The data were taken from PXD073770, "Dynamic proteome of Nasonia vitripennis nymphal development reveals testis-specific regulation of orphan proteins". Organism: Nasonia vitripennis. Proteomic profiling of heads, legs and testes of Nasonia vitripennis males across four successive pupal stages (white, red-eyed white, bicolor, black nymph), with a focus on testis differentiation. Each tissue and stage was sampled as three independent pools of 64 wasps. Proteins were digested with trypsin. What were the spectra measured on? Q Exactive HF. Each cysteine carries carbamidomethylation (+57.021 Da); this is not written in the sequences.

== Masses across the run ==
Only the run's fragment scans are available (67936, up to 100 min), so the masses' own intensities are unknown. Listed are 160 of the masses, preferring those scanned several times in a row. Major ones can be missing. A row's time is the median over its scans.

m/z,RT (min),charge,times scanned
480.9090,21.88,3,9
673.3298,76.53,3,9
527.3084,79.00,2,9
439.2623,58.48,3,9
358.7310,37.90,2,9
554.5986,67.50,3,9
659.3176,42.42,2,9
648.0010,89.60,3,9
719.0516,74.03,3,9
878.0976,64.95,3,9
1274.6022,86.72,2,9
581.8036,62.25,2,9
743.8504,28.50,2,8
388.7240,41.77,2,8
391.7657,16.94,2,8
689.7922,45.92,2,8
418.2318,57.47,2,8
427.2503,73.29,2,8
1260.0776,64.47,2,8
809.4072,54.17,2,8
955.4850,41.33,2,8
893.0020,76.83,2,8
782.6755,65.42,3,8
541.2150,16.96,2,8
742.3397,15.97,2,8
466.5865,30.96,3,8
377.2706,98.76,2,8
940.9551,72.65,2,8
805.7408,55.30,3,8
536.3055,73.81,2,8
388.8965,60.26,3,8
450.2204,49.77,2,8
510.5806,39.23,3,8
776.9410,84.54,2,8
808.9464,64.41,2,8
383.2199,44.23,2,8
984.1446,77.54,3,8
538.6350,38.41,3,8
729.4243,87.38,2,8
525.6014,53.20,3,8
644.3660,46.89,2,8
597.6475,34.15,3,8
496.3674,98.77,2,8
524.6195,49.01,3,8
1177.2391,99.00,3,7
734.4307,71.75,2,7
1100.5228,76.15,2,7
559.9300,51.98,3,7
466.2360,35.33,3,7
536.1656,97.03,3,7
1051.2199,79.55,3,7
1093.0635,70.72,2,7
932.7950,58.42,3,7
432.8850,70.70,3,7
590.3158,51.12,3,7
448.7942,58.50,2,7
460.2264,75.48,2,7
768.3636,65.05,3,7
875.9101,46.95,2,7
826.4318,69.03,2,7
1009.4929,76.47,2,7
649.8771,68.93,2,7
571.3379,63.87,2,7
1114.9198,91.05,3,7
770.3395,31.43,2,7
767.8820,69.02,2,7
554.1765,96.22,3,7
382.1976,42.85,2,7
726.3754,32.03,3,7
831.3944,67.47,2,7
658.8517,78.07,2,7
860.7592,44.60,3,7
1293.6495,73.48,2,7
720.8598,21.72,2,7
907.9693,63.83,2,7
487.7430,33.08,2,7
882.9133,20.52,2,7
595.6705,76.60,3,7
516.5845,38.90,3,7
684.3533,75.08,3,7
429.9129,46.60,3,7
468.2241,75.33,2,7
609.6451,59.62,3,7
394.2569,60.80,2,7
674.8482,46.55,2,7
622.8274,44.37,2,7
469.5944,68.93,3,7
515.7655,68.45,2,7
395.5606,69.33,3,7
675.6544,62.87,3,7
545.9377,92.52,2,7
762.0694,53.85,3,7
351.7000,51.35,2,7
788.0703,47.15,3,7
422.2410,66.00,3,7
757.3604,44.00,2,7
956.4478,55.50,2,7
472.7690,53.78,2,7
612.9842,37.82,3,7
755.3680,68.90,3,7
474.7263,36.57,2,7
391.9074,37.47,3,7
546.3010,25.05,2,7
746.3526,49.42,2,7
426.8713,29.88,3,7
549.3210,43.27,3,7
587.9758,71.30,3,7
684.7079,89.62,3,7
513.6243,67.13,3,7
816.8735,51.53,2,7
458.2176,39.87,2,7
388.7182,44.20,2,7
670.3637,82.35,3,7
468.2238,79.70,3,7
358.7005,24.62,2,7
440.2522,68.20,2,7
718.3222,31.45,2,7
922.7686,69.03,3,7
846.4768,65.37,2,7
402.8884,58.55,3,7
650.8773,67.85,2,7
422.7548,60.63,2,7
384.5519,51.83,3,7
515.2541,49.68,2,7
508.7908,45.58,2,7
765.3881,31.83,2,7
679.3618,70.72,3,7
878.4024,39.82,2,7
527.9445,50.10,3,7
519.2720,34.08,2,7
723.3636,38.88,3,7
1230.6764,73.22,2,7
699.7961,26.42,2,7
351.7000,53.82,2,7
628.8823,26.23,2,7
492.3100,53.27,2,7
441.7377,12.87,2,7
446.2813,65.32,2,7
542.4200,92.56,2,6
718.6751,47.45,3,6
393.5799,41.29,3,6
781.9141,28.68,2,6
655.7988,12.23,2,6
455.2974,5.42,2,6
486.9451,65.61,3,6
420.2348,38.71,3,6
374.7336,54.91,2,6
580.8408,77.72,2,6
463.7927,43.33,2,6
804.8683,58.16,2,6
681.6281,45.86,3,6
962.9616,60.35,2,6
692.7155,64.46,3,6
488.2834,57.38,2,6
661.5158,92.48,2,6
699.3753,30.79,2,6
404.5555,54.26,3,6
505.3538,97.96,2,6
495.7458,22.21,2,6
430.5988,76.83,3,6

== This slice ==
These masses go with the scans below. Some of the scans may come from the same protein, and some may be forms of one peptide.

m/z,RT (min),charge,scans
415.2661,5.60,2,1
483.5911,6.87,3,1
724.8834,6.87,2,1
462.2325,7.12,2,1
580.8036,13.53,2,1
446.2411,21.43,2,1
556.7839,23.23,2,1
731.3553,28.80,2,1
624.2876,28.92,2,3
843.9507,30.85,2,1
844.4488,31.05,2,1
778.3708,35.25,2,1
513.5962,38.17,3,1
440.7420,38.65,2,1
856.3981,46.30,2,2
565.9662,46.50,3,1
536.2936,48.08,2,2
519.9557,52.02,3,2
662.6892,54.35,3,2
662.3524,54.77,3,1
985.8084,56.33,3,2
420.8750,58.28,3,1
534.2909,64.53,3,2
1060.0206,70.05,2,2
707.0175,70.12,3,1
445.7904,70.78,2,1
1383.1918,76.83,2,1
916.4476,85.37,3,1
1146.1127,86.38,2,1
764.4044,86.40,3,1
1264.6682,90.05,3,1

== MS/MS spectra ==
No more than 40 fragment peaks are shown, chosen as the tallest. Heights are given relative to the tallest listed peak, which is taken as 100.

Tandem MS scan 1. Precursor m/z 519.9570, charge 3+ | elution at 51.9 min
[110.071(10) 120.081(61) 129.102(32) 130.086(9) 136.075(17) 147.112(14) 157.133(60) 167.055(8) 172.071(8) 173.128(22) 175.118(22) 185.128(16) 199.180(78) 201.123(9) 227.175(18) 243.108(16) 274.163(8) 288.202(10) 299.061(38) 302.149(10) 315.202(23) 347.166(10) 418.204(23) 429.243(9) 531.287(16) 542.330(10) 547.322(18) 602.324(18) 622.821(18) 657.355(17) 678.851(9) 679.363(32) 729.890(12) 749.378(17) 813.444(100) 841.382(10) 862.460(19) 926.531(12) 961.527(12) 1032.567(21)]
Plausible peptides: {"AIGNAVAVLTDTEKR": "fairly confident"}
Fragment ions:
a2 157.133
y1 175.118
b2 185.128
internal GNA 243.108
y13-NH3^2 678.851
y6 749.378
y7 862.460
y8 961.527
y9 1032.567

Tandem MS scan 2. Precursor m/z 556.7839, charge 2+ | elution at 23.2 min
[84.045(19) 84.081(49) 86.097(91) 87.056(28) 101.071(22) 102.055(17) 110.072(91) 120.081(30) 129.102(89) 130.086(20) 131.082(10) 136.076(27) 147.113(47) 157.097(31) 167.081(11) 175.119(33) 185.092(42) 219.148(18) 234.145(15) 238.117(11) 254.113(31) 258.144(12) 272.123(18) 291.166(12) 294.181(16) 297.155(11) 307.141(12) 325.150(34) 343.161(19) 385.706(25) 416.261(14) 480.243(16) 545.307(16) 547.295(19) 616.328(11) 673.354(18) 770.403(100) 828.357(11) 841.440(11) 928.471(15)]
Plausible peptides: {"SPSAPGPIDSGK": "confident"}
Fragment ions:
imm. K-NH3 84.081
imm. L/I 86.097
y1-H2O 129.102
y1-NH3 130.086
y1 147.113
a2 157.097
b2-H2O 167.081
b2 185.092
b3-H2O 254.113
b3 272.123
y3 291.166
b4-H2O 325.150
b4 343.161
y8^2 385.706
internal PGPID 480.243
y6 616.328
y7 673.354
y8 770.403
y9 841.440
y10 928.471

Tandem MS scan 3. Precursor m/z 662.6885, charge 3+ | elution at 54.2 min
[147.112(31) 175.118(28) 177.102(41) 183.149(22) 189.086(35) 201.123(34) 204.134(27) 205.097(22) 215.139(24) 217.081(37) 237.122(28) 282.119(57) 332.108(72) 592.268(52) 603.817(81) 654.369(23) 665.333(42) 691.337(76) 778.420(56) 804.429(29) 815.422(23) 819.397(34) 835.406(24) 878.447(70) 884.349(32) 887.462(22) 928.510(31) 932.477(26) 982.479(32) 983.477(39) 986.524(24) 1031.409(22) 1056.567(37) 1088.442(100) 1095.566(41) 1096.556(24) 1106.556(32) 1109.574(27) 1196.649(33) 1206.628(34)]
Plausible peptides: {"SGHLQAALPPAHLVADAMGK selected as M+2": "fairly confident"}
Fragment ions:
y1 147.112
y2 204.134
b3 282.119
y12^2 603.817
b7 665.333
y7 691.337
b8 778.420
y8 804.429
y11 1109.574
y12 1206.628

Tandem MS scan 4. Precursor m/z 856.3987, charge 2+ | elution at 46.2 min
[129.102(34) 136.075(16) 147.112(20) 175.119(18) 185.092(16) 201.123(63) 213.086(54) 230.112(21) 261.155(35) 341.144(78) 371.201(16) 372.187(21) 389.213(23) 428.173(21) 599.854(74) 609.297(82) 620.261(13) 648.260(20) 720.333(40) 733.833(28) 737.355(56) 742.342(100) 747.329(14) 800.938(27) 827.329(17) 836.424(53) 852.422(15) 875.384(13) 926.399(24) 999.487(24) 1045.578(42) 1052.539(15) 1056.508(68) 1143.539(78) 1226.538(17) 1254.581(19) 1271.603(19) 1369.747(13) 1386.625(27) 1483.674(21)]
Plausible peptides: {"DLPDQSGYVQGYQNK": "confident"}
Fragment ions:
y1-H2O 129.102
imm. Y 136.075
y1 147.112
internal PD-CO 185.092
a2 201.123
internal PD 213.086
y2 261.155
internal PDQ 341.144
y3-H2O 371.201
y3-NH3 372.187
y3 389.213
y5 609.297
internal PDQSGY 648.260
y6-NH3 720.333
y13-NH3^2 733.833
y6 737.355
y13^2 742.342
y7 836.424
y8 999.487
y9 1056.508
y10 1143.539
y11-NH3 1254.581
y11 1271.603
y12 1386.625
y13 1483.674

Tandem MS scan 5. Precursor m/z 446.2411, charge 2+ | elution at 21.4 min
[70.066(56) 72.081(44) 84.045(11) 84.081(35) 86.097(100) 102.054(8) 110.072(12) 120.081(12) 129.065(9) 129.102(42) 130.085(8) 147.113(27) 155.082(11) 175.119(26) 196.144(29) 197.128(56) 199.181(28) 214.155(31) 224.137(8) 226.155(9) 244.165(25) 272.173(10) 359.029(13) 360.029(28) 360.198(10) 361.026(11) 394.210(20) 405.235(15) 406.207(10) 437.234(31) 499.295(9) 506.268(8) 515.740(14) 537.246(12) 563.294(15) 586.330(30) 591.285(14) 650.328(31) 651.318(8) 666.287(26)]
Plausible peptides: {"QISGAM(ox)IR": "confident"}
Fragment ions:
imm. Q-NH3 84.045
imm. L/I 86.097
y1 175.119
a2 214.155
b2-H2O 224.137
p-H2O^2 437.234
y5-CH4SO 499.295
y4 506.268
y5 563.294
y6-CH4SO 586.330
y6 650.328

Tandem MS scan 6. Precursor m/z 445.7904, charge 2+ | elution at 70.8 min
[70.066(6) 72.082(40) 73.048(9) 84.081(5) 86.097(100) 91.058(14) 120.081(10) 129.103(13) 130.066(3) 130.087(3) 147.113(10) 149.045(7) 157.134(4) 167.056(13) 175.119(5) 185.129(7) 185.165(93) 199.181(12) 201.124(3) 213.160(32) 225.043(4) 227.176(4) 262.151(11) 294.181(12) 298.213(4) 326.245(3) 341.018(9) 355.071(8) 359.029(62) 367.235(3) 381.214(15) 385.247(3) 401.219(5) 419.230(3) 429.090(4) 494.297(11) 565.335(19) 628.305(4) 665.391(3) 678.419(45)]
Plausible peptides: {"VILALSFK": "confident"}
Fragment ions:
imm. V 72.082
imm. K-NH3 84.081
imm. L/I 86.097
imm. F 120.081
y1-H2O 129.103
y1-NH3 130.087
y1 147.113
internal LA-CO 157.134
internal LA 185.129
a2 185.165
internal IL-CO 199.181
internal LS 201.124
b2 213.160
internal IL 227.176
y2 294.181
internal ILA 298.213
b3 326.245
y3 381.214
internal LALS 385.247
internal ALSF 419.230
y4 494.297
y5 565.335
y6 678.419

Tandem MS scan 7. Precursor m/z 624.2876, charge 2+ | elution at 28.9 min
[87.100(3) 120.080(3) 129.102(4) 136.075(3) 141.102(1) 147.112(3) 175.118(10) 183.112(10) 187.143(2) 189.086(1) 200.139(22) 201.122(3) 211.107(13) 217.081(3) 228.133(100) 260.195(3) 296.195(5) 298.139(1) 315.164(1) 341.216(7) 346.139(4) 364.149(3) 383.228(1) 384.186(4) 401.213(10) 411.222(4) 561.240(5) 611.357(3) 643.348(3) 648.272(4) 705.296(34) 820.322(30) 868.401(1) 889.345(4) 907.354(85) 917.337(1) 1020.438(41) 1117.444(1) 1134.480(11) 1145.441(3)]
Plausible peptides: {"INISDGSCPER": "confident"}
Fragment ions:
y1 175.118
internal IS-H2O 183.112
a2 200.139
internal IS 201.122
b2-NH3 211.107
b2 228.133
internal NIS 315.164
b3 341.216
y3-NH3 384.186
y3 401.213
b4-NH3 411.222
y4 561.240
y5 648.272
y6 705.296
y7 820.322
y8-H2O 889.345
y8 907.354
y9 1020.438
y10-NH3 1117.444
y10 1134.480

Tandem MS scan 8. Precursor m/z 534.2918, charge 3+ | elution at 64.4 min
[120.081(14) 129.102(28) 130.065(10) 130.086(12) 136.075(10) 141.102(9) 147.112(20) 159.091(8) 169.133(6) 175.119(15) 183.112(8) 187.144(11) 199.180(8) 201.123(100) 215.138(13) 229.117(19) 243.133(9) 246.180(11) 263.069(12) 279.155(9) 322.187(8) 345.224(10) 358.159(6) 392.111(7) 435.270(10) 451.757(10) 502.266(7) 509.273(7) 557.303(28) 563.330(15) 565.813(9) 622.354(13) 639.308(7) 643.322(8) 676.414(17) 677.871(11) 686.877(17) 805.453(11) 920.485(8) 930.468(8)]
Plausible peptides: {"DLELLDHYDKIVK": "confident"}
Fragment ions:
y1-H2O 129.102
y1-NH3 130.086
imm. Y 136.075
y1 147.112
a2 201.123
internal LE-CO 215.138
b2 229.117
internal LE 243.133
y2 246.180
b3 358.159
y7^2 451.757
y8^2 509.273
y9-NH3^2 557.303
y9^2 565.813
y10^2 622.354
y11-H2O^2 677.871
y11^2 686.877
Likely co-fragmented peptide: M(ox)DELQLFR/2 at m/z 534.26, with y1 175.119, b2 263.069, y2 322.187, b3 392.111, y3 435.270, y4 563.330, y5 676.414, y6 805.453, y7 920.485

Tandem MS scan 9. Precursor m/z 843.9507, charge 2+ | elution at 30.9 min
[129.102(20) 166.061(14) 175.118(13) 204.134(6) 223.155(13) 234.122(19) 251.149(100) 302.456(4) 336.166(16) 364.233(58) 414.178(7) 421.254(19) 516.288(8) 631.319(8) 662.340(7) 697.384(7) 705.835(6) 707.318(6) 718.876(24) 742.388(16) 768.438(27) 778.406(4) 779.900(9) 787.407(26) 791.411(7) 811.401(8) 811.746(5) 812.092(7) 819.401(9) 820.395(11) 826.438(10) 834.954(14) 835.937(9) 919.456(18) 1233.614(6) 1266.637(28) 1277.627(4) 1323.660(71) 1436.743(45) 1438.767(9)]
Plausible peptides: {"LHLGPGSEQPPRVDGK": "fairly confident"}
Fragment ions:
y1-H2O 129.102
y2 204.134
a2 223.155
b2 251.149
b3 364.233
b4 421.254
y13^2 662.340
y14^2 718.876
b14^2 742.388
y7 768.438
y15-H2O^2 778.406
y15^2 787.407
b8 791.411
b9 919.456
y12 1266.637
y13 1323.660
y14 1436.743

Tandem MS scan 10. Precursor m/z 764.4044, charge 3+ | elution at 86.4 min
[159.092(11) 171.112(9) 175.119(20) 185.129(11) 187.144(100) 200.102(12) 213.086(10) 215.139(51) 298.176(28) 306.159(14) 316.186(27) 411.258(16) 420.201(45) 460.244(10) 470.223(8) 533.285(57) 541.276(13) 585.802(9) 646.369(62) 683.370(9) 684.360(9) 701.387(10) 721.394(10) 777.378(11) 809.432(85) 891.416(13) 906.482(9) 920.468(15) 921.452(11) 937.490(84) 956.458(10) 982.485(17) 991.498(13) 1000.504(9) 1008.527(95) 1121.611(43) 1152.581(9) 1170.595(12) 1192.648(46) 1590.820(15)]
Plausible peptides: {"TITITGNPDSVALAQYLINMR": "confident"}
Fragment ions:
internal VA 171.112
y1 175.119
internal AL 185.129
a2 187.144
internal AQ 200.102
internal PD 213.086
b2 215.139
b3-H2O 298.176
y2 306.159
b3 316.186
b4-H2O 411.258
y3 420.201
internal PDSVA 470.223
y4 533.285
y5 646.369
b7-H2O 683.370
b7-NH3 684.360
b7 701.387
y6 809.432
y7-NH3 920.468
y7 937.490
b10-H2O 982.485
y8-NH3 991.498
y8 1008.527
y9 1121.611
b12-H2O 1152.581
b12 1170.595
y10 1192.648
y14 1590.820

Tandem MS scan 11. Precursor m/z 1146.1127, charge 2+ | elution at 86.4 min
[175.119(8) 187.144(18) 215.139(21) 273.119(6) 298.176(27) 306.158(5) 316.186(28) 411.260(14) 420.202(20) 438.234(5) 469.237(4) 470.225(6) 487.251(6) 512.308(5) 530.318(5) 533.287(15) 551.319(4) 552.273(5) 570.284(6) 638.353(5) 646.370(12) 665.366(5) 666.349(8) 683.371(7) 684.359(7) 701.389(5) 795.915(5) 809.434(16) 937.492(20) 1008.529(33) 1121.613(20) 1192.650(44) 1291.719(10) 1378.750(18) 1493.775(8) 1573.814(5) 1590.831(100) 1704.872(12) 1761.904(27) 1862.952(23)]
Same neutral mass as scan 10, in a different charge state and at about the same time. Shared peaks include scan 10's y4, y5, y6, y7, y8, y9, y10 and y14.
Plausible peptides: {"TITITGNPDSVALAQYLINMR": "confident"}
Fragment ions:
y1 175.119
a2 187.144
b2 215.139
internal TGN 273.119
b3-H2O 298.176
y2 306.158
b3 316.186
b4-H2O 411.260
y3 420.202
internal PDSVA 470.225
b5-H2O 512.308
b5 530.318
y4 533.287
y5 646.370
b7-H2O 683.371
b7-NH3 684.359
b7 701.389
y14^2 795.915
y6 809.434
y7 937.492
y8 1008.529
y9 1121.613
y10 1192.650
y11 1291.719
y12 1378.750
y13 1493.775
y14-NH3 1573.814
y14 1590.831
y15 1704.872
y16 1761.904
y17 1862.952

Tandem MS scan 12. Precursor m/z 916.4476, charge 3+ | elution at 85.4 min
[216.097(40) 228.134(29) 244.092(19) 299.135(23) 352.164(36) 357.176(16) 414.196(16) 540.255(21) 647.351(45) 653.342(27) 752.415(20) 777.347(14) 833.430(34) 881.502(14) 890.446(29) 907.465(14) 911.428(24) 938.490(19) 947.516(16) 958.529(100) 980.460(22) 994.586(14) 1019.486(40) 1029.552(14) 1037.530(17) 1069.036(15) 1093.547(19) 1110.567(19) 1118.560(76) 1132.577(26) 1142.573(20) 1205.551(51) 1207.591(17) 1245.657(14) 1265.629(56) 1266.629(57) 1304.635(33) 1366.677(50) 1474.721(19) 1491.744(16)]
Plausible peptides: {"NTTFFTGDKPGM(ox)LDILM(ox)WPFVER": "fairly confident"}
Fragment ions:
b2 216.097
b3-H2O 299.135
y5 647.351
y6 833.430
y7 980.460
y8-CH4SO 1029.552
y18^2 1069.036
y8 1093.547
y19-CH4SO^2 1110.567
y19^2 1142.573
y20-NH3^2 1207.591
y21^2 1266.629
y10-NH3 1304.635
Likely co-fragmented peptide: FGFLTFCPTNLGTTVR/2 at m/z 915.97, with b3 352.164, y9 958.529, y10 1118.560, y11 1265.629, y12 1366.677

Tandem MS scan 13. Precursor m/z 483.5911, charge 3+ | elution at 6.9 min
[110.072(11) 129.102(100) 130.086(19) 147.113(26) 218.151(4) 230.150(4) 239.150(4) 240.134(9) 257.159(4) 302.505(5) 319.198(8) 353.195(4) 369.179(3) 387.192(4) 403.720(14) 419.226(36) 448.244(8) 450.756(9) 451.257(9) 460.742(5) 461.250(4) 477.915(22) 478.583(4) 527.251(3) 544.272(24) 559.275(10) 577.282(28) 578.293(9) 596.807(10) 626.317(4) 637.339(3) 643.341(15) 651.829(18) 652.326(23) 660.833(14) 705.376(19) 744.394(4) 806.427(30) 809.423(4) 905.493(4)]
Plausible peptides: {"KQESAVTKEETAK": "confident"}
Fragment ions:
y1-H2O 129.102
y1-NH3 130.086
y1 147.113
y2 218.151
internal TK 230.150
b2-H2O 239.150
b2-NH3 240.134
b2 257.159
y3 319.198
y6^2 353.195
b3-NH3 369.179
y7^2 403.720
y4 448.244
p-NH3^3 477.915
b5-NH3 527.251
b5 544.272
y5-H2O 559.275
y5 577.282
y11^2 596.807
b6-NH3 626.317
b6 643.341
b12^2 651.829
y12-NH3^2 652.326
y12^2 660.833
y6 705.376
b7 744.394
y7 806.427
y8 905.493

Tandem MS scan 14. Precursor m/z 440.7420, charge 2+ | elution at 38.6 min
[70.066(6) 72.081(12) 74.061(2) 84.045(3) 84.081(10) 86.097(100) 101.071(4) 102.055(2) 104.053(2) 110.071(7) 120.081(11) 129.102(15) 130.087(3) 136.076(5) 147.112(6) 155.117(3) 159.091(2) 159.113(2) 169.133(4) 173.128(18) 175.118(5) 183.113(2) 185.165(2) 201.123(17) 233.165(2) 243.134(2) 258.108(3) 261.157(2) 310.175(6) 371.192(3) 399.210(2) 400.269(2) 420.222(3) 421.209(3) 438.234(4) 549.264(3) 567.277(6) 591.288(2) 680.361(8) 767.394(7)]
Plausible peptides: {"LSLEQYK": "confident"}
Fragment ions:
imm. E-H2O 84.045
imm. K-NH3 84.081
imm. L/I 86.097
imm. Q 101.071
imm. E 102.055
y1-H2O 129.102
y1-NH3 130.087
imm. Y 136.076
y1 147.112
a2 173.128
b2-H2O 183.113
b2 201.123
internal LE 243.134
internal EQ 258.108
y2 310.175
internal LEQ 371.192
y3-H2O 420.222
y3-NH3 421.209
y3 438.234
y4-H2O 549.264
y4 567.277
y5 680.361
y6 767.394

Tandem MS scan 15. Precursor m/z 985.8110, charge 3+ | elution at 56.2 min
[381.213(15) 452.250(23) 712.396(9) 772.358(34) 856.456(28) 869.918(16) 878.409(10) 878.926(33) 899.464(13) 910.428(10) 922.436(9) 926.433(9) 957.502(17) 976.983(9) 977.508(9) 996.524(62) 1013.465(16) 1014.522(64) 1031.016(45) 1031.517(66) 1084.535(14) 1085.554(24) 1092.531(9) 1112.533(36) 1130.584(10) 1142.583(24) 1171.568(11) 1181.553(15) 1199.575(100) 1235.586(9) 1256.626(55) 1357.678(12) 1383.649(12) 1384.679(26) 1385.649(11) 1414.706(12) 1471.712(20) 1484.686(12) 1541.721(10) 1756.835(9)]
Plausible peptides: {"VSDGEQRPGSVSPSTGGTGGGAGTGSFIASFK": "confident"}
Fragment ions:
y3 381.213
y4 452.250
y6 712.396
b7 772.358
y8 856.456
y21^2 922.436
b9 926.433
y9 957.502
y10-H2O 996.524
b10 1013.465
y10 1014.522
a11 1084.535
y11 1085.554
y25^2 1092.531
b11 1112.533
y12 1142.583
a12 1171.568
b12-H2O 1181.553
b12 1199.575
y14 1256.626
y15 1357.678
b14 1383.649
y16 1414.706
y17 1471.712
b15 1484.686
b16 1541.721

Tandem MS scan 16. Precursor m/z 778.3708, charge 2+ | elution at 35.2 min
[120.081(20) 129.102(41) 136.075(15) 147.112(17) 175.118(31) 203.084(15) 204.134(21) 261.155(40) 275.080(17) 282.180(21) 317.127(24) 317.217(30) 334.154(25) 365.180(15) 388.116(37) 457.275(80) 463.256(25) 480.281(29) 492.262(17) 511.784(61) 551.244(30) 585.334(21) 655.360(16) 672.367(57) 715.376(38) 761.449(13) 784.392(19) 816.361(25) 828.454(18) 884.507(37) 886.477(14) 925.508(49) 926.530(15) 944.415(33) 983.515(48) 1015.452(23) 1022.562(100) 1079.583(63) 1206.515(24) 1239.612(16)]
Plausible peptides: {"MANCGPPGVSGAPVGGK": "confident"}
Fragment ions:
y1-H2O 129.102
y1 147.112
b2 203.084
y2 204.134
y3 261.155
internal NC 275.080
b3 317.127
y5 457.275
y11^2 463.256
y12^2 511.784
y7 585.334
y8 672.367
y10 828.454
y11 925.508
y12 1022.562
y13 1079.583
y14 1239.612

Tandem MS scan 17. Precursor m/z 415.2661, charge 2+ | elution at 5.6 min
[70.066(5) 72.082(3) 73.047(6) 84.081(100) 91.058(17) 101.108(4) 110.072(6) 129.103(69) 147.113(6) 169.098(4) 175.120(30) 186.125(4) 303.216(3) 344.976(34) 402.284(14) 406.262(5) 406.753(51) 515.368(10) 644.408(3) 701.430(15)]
Plausible peptides: {"KGEIVKR": "confident"}
Fragment ions:
imm. V 72.082
imm. K-NH3 84.081
a1 101.108
b2-NH3 169.098
y1 175.120
b2 186.125
y2 303.216
y3 402.284
p-H2O^2 406.262
p-NH3^2 406.753
y4 515.368
y5 644.408
y6 701.430

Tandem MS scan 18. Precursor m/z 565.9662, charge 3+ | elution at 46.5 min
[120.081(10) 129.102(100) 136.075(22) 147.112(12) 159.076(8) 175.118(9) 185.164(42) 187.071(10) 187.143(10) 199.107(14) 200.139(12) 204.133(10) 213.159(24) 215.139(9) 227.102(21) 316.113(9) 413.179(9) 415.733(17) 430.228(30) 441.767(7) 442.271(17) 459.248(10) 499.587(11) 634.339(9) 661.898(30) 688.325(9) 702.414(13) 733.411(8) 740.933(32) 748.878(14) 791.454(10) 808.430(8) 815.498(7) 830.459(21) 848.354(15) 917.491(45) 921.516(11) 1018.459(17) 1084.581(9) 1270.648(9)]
Plausible peptides: {"AKPEWYLQIHPEGK": "confident"}
Fragment ions:
y1-H2O 129.102
imm. Y 136.075
y1 147.112
b2 200.139
y2 204.133
y4 430.228
y12^3 499.587
y12^2 748.878
y7 808.430
y8 921.516
y9 1084.581
y10 1270.648

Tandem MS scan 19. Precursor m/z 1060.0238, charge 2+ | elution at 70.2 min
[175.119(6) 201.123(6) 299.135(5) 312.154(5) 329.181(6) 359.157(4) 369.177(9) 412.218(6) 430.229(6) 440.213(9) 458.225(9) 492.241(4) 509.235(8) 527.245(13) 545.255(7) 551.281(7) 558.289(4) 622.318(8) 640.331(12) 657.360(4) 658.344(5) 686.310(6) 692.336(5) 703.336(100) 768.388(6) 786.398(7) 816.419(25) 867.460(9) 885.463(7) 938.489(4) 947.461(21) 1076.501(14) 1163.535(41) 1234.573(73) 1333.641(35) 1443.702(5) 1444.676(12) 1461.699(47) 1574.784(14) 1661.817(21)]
Plausible peptides: {"EVTGASIQVASEMLPNSTER": "confident"}
Fragment ions:
y1 175.119
a2 201.123
internal PNS 299.135
b3-H2O 312.154
internal SIQ 329.181
b4-H2O 369.177
internal LPNS 412.218
a5 430.229
b5-H2O 440.213
b5 458.225
y4 492.241
b6-H2O 527.245
b6 545.255
b7-H2O 640.331
b7 658.344
y6-NH3 686.310
y6 703.336
b8-H2O 768.388
b8 786.398
y7 816.419
b9-H2O 867.460
b9 885.463
b10-H2O 938.489
y8 947.461
y9 1076.501
y10 1163.535
y11 1234.573
y12 1333.641
y13-NH3 1444.676
y13 1461.699
y14 1574.784
y15 1661.817

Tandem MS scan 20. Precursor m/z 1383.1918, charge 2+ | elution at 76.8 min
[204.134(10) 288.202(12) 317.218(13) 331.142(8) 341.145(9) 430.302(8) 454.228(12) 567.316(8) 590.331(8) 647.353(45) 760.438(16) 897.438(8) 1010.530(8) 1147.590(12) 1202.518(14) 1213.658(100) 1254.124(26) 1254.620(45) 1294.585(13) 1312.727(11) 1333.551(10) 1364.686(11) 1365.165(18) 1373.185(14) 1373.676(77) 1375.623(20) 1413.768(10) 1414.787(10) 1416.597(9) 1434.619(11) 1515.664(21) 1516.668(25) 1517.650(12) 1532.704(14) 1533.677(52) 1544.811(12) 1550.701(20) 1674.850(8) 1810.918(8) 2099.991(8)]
Plausible peptides: {"QQPAANNQTHEMTVPNELIGCIIGK selected as M+2": "confident"}
Fragment ions:
y2 204.134
y3 317.218
internal IGC 331.142
internal PNE 341.145
y4 430.302
internal PNEL 454.228
internal PNELI 567.316
y5 590.331
y6 647.353
y7 760.438
b11-NH3 1202.518
y11 1213.658
y23^2 1254.124
y23^2+i 1254.620
y12 1312.727
b12-NH3 1333.551
p-H2O^2 1373.185
p-NH3^2 1373.676
y13 1413.768
b14-NH3 1533.677
y14 1544.811
b14 1550.701
y16 1810.918
b19-NH3 2099.991

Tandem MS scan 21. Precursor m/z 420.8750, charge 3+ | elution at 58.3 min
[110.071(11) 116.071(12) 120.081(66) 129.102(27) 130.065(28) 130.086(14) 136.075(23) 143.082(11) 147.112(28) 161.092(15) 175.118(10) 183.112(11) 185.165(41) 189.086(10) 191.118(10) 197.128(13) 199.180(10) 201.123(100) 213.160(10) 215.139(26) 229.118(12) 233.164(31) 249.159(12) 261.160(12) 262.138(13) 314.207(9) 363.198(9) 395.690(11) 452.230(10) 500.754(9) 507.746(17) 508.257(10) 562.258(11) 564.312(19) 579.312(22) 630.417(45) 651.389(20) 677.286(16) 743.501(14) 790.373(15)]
Compared with scan 8, the neutral mass is about 340.25 Da lighter. Shared peaks include that scan's b2 and y1. Shifted by that mass, divided by the ion's charge: that scan's y9^2 to 395.690 (y6^2 here), y10^2 to 452.230 (y7^2 here).
Plausible peptides: {"DLELLDHYDK": "confident"}
Fragment ions:
imm. H 110.071
y1-H2O 129.102
y1-NH3 130.086
imm. Y 136.075
y1 147.112
a2 201.123
b2 229.118
y2 262.138
y6^2 395.690
y7^2 452.230
y8-H2O^2 507.746
y4 562.258
y5 677.286
y6 790.373

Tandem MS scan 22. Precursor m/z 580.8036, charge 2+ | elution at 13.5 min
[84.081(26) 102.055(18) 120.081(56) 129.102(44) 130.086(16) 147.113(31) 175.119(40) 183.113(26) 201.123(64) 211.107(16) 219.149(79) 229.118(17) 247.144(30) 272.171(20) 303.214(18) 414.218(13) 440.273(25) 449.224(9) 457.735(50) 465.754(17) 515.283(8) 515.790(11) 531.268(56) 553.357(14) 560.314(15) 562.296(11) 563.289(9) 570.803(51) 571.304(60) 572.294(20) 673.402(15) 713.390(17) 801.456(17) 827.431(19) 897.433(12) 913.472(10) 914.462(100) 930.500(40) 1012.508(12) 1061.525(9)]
Plausible peptides: {"VFSNCIHKR": "confident"}
Fragment ions:
imm. K-NH3 84.081
imm. F 120.081
y1 175.119
a2 219.149
b2 247.144
y2 303.214
y6^2 414.218
y3 440.273
y7-NH3^2 449.224
y7^2 457.735
y8^2 531.268
y4 553.357
p-NH3^2 572.294
y5 713.390
y6 827.431
y7-NH3 897.433
y7 914.462
y8 1061.525

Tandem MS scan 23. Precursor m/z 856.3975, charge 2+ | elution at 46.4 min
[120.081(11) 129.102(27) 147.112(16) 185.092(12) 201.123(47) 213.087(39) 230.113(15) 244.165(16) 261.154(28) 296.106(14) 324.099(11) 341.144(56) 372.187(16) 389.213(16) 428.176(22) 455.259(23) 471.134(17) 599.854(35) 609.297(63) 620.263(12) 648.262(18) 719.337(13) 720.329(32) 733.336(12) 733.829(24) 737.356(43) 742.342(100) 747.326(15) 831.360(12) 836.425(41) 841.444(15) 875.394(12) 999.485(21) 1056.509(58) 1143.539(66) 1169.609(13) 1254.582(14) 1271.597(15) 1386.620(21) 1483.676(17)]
The same precursor as scan 4 and at about the same time. Recurring here: scan 4's y7, y8, y9, y10, y11, y12, y13 and y13^2.
Plausible peptides: {"DLPDQSGYVQGYQNK": "confident"}
Fragment ions:
y1-H2O 129.102
y1 147.112
internal PD-CO 185.092
a2 201.123
internal PD 213.087
y2 261.154
internal PDQ 341.144
y3-NH3 372.187
y3 389.213
internal PDQS 428.176
y5 609.297
internal PDQSGY 648.262
y6-NH3 720.329
y13-H2O^2 733.336
y13-NH3^2 733.829
y6 737.356
y13^2 742.342
y7 836.425
y8 999.485
y9 1056.509
y10 1143.539
y11-NH3 1254.582
y11 1271.597
y12 1386.620
y13 1483.676

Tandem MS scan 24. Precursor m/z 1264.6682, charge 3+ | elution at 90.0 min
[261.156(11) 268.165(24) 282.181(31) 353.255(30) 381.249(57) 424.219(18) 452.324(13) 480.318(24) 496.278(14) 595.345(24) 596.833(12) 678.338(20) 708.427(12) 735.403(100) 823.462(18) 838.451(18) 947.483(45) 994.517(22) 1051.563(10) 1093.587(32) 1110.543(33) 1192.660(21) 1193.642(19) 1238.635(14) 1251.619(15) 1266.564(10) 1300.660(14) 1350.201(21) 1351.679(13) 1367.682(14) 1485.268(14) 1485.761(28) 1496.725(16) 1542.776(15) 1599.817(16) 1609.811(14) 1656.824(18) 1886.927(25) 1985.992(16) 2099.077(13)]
Plausible peptides: {"VPALVDLDGNVVVDSTVIVNYLEEKYPDPTLYNK": "fairly confident"}
Fragment ions:
y2 261.156
b3 268.165
internal PAL 282.181
a4 353.255
b4 381.249
y3 424.219
a5 452.324
b5 480.318
internal PALVD 496.278
b6 595.345
b7 708.427
y6 735.403
b8 823.462
y8 947.483
b10 994.517
b11 1093.587
y9 1110.543
b12 1192.660
y10 1238.635
y22^2 1300.660
y23^2 1350.201
y11 1367.682
y26^2 1485.268
y26^2+i 1485.761
y12 1496.725
y27^2 1542.776
y13 1609.811
y29^2 1656.824
y15 1886.927
y16 1985.992
y17 2099.077

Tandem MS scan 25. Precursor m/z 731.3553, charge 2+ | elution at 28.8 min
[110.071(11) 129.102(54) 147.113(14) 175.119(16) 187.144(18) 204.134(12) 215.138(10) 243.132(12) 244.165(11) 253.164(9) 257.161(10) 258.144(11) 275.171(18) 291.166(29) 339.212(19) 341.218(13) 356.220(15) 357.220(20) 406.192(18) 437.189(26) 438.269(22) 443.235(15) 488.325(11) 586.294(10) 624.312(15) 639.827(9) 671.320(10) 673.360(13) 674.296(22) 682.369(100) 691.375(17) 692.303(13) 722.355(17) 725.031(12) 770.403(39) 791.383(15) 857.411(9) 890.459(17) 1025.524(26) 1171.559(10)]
Compared with scan 2, the neutral mass is about 349.14 Da heavier. Shared peaks include that scan's y1, y3 and y8.
Plausible peptides: {"LRS(ph)PSAPGPIDSGK": "confident"}
Fragment ions:
y1-H2O 129.102
y1 147.113
y2 204.134
b2-NH3 253.164
y3 291.166
b3-H3PO4 339.212
y4 406.192
b3 437.189
b6-H2O 674.296
p-H3PO4^2 682.369
p-H2O^2 722.355
y8 770.403
y11 1025.524

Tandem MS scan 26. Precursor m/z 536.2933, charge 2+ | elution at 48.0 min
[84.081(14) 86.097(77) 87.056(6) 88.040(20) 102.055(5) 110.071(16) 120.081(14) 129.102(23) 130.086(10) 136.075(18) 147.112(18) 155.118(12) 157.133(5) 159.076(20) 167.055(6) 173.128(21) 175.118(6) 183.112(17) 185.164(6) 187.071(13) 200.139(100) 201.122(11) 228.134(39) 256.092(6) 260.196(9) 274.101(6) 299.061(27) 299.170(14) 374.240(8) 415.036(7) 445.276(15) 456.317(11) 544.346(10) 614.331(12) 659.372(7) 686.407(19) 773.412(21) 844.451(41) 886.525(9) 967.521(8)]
Plausible peptides: {"NLANDVANLK": "confident"}
Fragment ions:
imm. K-NH3 84.081
imm. L/I 86.097
a1 87.056
imm. D 88.040
y1-H2O 129.102
y1-NH3 130.086
y1 147.112
a2 200.139
b2 228.134
y2 260.196
b3 299.170
y3 374.240
y4 445.276
y5 544.346
y6 659.372
y7 773.412
y8 844.451
Likely co-fragmented peptide: DASLTEPVIK/2 at m/z 536.80, with b2 187.071, b3 274.101, y4 456.317, y6 686.407, y8 886.525

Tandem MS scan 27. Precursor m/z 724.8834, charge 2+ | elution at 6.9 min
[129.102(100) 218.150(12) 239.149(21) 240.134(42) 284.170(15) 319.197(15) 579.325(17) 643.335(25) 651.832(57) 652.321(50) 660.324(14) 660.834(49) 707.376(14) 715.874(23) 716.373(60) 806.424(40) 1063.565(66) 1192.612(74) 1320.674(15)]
The same neutral mass as scan 13, at another charge and at about the same time. Recurring here: scan 13's b6, b12^2, y2, y3, y7 and y12^2.
Plausible peptides: {"KQESAVTKEETAK": "confident"}
Fragment ions:
y1-H2O 129.102
y2 218.150
b2-H2O 239.149
b2-NH3 240.134
y3 319.197
b6 643.335
b12^2 651.832
y12-NH3^2 652.321
y12^2 660.834
p-H2O^2 715.874
p-NH3^2 716.373
y7 806.424
y10 1063.565
y11 1192.612
y12 1320.674

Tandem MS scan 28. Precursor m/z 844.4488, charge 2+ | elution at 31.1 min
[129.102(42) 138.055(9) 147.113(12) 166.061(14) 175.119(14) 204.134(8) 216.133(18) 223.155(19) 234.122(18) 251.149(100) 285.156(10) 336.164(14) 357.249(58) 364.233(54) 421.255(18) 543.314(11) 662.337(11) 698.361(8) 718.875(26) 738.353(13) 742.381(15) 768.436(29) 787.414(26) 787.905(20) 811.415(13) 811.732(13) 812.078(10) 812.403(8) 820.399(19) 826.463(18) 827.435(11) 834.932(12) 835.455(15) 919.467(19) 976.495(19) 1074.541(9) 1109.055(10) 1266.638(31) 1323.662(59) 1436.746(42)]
Plausible peptides: {"LHLGPGSEQPPRVDGK selected as M+1": "fairly confident"}
Fragment ions:
y1-H2O 129.102
y1 147.113
y2 204.134
a2 223.155
b2 251.149
b3 364.233
b4 421.255
y13^2 662.337
y14^2 718.875
b14^2 742.381
y7 768.436
y15^2 787.414
b9 919.467
y12 1266.638
y13 1323.662
y14 1436.746

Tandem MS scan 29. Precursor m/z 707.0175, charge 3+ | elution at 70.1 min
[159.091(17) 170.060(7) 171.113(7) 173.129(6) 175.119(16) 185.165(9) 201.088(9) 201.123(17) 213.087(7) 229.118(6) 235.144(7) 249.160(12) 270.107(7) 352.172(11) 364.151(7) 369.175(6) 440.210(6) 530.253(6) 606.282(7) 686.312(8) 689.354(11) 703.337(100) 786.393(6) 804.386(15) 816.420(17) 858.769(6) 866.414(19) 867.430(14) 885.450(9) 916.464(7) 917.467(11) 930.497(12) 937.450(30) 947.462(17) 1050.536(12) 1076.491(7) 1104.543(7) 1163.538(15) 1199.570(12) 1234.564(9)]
Same neutral mass as scan 19, in a different charge state and at about the same time. The peaks in common include scan 19's b8, y1, y6, y7, y8, y9, y10 and y11.
Plausible peptides: {"EVTGASIQVASEMLPNSTER": "confident"}
Fragment ions:
internal VA 171.113
y1 175.119
a2 201.123
b2 229.118
y6^2 352.172
b4-H2O 369.175
b5-H2O 440.210
y5 606.282
y6-NH3 686.312
y6 703.337
b8 786.393
y7 816.420
y18-NH3^2 937.450
y8 947.462
y9 1076.491
y10 1163.538
y11 1234.564

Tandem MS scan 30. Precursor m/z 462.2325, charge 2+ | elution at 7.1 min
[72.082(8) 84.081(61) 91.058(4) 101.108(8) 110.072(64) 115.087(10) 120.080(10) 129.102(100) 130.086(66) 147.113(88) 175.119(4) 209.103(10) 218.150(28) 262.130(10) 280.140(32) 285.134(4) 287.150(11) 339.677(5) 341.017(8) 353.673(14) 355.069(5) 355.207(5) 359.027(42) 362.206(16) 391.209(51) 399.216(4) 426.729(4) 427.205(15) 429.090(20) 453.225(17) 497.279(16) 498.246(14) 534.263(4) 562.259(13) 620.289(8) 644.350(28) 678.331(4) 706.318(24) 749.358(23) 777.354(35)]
Plausible peptides: {"FREESGAK": "confident"}
Fragment ions:
imm. K-NH3 84.081
imm. K 101.108
imm. F 120.080
y1-H2O 129.102
y1-NH3 130.086
y1 147.113
y2 218.150
b2-NH3 287.150
y4 362.206
p-H2O^2 453.225
b4 562.259
y6 620.289
b6 706.318
a7 749.358
b7 777.354

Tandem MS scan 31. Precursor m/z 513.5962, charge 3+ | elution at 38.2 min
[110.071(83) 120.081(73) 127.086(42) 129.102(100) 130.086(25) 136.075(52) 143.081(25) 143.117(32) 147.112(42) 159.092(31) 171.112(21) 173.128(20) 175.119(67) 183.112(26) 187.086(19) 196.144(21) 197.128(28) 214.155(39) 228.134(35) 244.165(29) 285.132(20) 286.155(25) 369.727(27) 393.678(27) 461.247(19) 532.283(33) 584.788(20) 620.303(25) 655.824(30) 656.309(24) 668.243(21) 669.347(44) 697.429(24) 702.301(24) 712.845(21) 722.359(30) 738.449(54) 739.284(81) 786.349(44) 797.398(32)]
Plausible peptides: {"INAAEEIQHATNAR selected as M+1": "fairly confident"}
Fragment ions:
imm. H 110.071
y1 175.119
b2 228.134
y4 461.247
y5 532.283
y10^2 584.788
y11^2 620.303
y12^2 655.824
y6 669.347
y13^2 712.845
y7 797.398

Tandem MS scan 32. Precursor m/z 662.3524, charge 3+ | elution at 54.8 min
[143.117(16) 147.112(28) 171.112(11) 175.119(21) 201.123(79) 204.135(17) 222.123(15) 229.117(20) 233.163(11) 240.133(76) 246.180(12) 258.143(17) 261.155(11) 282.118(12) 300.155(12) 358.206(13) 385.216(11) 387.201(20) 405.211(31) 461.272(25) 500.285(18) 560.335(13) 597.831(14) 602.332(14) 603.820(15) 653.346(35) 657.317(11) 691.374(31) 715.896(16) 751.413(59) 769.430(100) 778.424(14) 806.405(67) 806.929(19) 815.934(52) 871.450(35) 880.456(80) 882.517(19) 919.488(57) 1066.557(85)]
Plausible peptides: no peptide assigned

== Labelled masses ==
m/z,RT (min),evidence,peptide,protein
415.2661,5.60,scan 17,KGEIVKR,K Homology domain-containing protein (A0A7M7QSQ0)
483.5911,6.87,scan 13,KQESAVTKEETAK,Tubulin polymerization-promoting protein homolog (A0A7M7G5M3)
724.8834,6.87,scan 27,KQESAVTKEETAK,Tubulin polymerization-promoting protein homolog (A0A7M7G5M3)
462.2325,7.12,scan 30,FREESGAK,K Homology domain-containing protein (A0A7M7QSQ0)
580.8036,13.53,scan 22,VFSNCIHKR,Glutathione-dependent dehydroascorbate reductase (A0A7M6UP48)
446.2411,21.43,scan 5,QISGAM(ox)IR,K Homology domain-containing protein (A0A7M7QSQ0)
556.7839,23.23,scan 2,SPSAPGPIDSGK,K Homology domain-containing protein (A0A7M7QSQ0)
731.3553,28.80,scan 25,LRS(ph)PSAPGPIDSGK,K Homology domain-containing protein (A0A7M7QSQ0)
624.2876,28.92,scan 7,INISDGSCPER,K Homology domain-containing protein (A0A7M7QSQ0)
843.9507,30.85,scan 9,LHLGPGSEQPPRVDGK,Glutathione-dependent dehydroascorbate reductase (A0A7M6UP48)
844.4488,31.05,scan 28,LHLGPGSEQPPRVDGK selected as M+1,Glutathione-dependent dehydroascorbate reductase (A0A7M6UP48)
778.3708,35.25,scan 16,MANCGPPGVSGAPVGGK,Tubulin polymerization-promoting protein homolog (A0A7M7G5M3)
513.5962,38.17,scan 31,INAAEEIQHATNAR selected as M+1,LIM zinc-binding domain-containing protein (A0A7M7QIR6)
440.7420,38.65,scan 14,LSLEQYK,Tubulin polymerization-promoting protein homolog (A0A7M7G5M3)
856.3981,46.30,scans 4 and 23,DLPDQSGYVQGYQNK,Tubulin polymerization-promoting protein homolog (A0A7M7G5M3)
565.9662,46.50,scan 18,AKPEWYLQIHPEGK,Glutathione-dependent dehydroascorbate reductase (A0A7M6UP48)
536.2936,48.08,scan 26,NLANDVANLK,Tubulin polymerization-promoting protein homolog (A0A7M7G5M3)
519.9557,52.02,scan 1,AIGNAVAVLTDTEKR,J domain-containing protein (A0A7M7H4Z3)
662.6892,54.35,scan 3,SGHLQAALPPAHLVADAMGK selected as M+2,K Homology domain-containing protein (A0A7M7QSQ0)
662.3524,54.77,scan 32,unlabelled,-
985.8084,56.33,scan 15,VSDGEQRPGSVSPSTGGTGGGAGTGSFIASFK,Tubulin polymerization-promoting protein homolog (A0A7M7G5M3)
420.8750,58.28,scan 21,DLELLDHYDK,Glutathione-dependent dehydroascorbate reductase (A0A7M6UP48)
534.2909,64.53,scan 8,DLELLDHYDKIVK,Glutathione-dependent dehydroascorbate reductase (A0A7M6UP48)
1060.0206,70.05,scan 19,EVTGASIQVASEMLPNSTER,K Homology domain-containing protein (A0A7M7QSQ0)
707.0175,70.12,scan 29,EVTGASIQVASEMLPNSTER,K Homology domain-containing protein (A0A7M7QSQ0)
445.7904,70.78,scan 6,VILALSFK,Glutathione-dependent dehydroascorbate reductase (A0A7M6UP48)
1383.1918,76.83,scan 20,QQPAANNQTHEMTVPNELIGCIIGK selected as M+2,K Homology domain-containing protein (A0A7M7QSQ0)
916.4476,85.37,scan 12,NTTFFTGDKPGM(ox)LDILM(ox)WPFVER,Glutathione-dependent dehydroascorbate reductase (A0A7M6UP48)
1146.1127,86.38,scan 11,TITITGNPDSVALAQYLINMR,a variant or close relative of K Homology domain-containing protein (A0A7M7QSQ0)
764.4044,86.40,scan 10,TITITGNPDSVALAQYLINMR,a variant or close relative of K Homology domain-containing protein (A0A7M7QSQ0)
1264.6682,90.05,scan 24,VPALVDLDGNVVVDSTVIVNYLEEKYPDPTLYNK,Glutathione-dependent dehydroascorbate reductase (A0A7M6UP48)

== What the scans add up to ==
- Scans 2, 3, 5, 7, 10, 11, 17, 19, 20, 25, 29 and 30: 10 peptides of K Homology domain-containing protein (A0A7M7QSQ0) or of its close relatives.
- Scans 4, 13, 14, 15, 16, 23, 26 and 27: 6 peptides of Tubulin polymerization-promoting protein homolog (A0A7M7G5M3). These scans cover residues 8-62, 114-120, 141-157 and 193-207 of its 213 residues.
- Scans 6, 8, 9, 12, 18, 21, 22, 24 and 28: 8 peptides of Glutathione-dependent dehydroascorbate reductase (A0A7M6UP48). These scans cover residues 4-19, 34-41, 54-101, 107-128 and 155-177 of its 239 residues.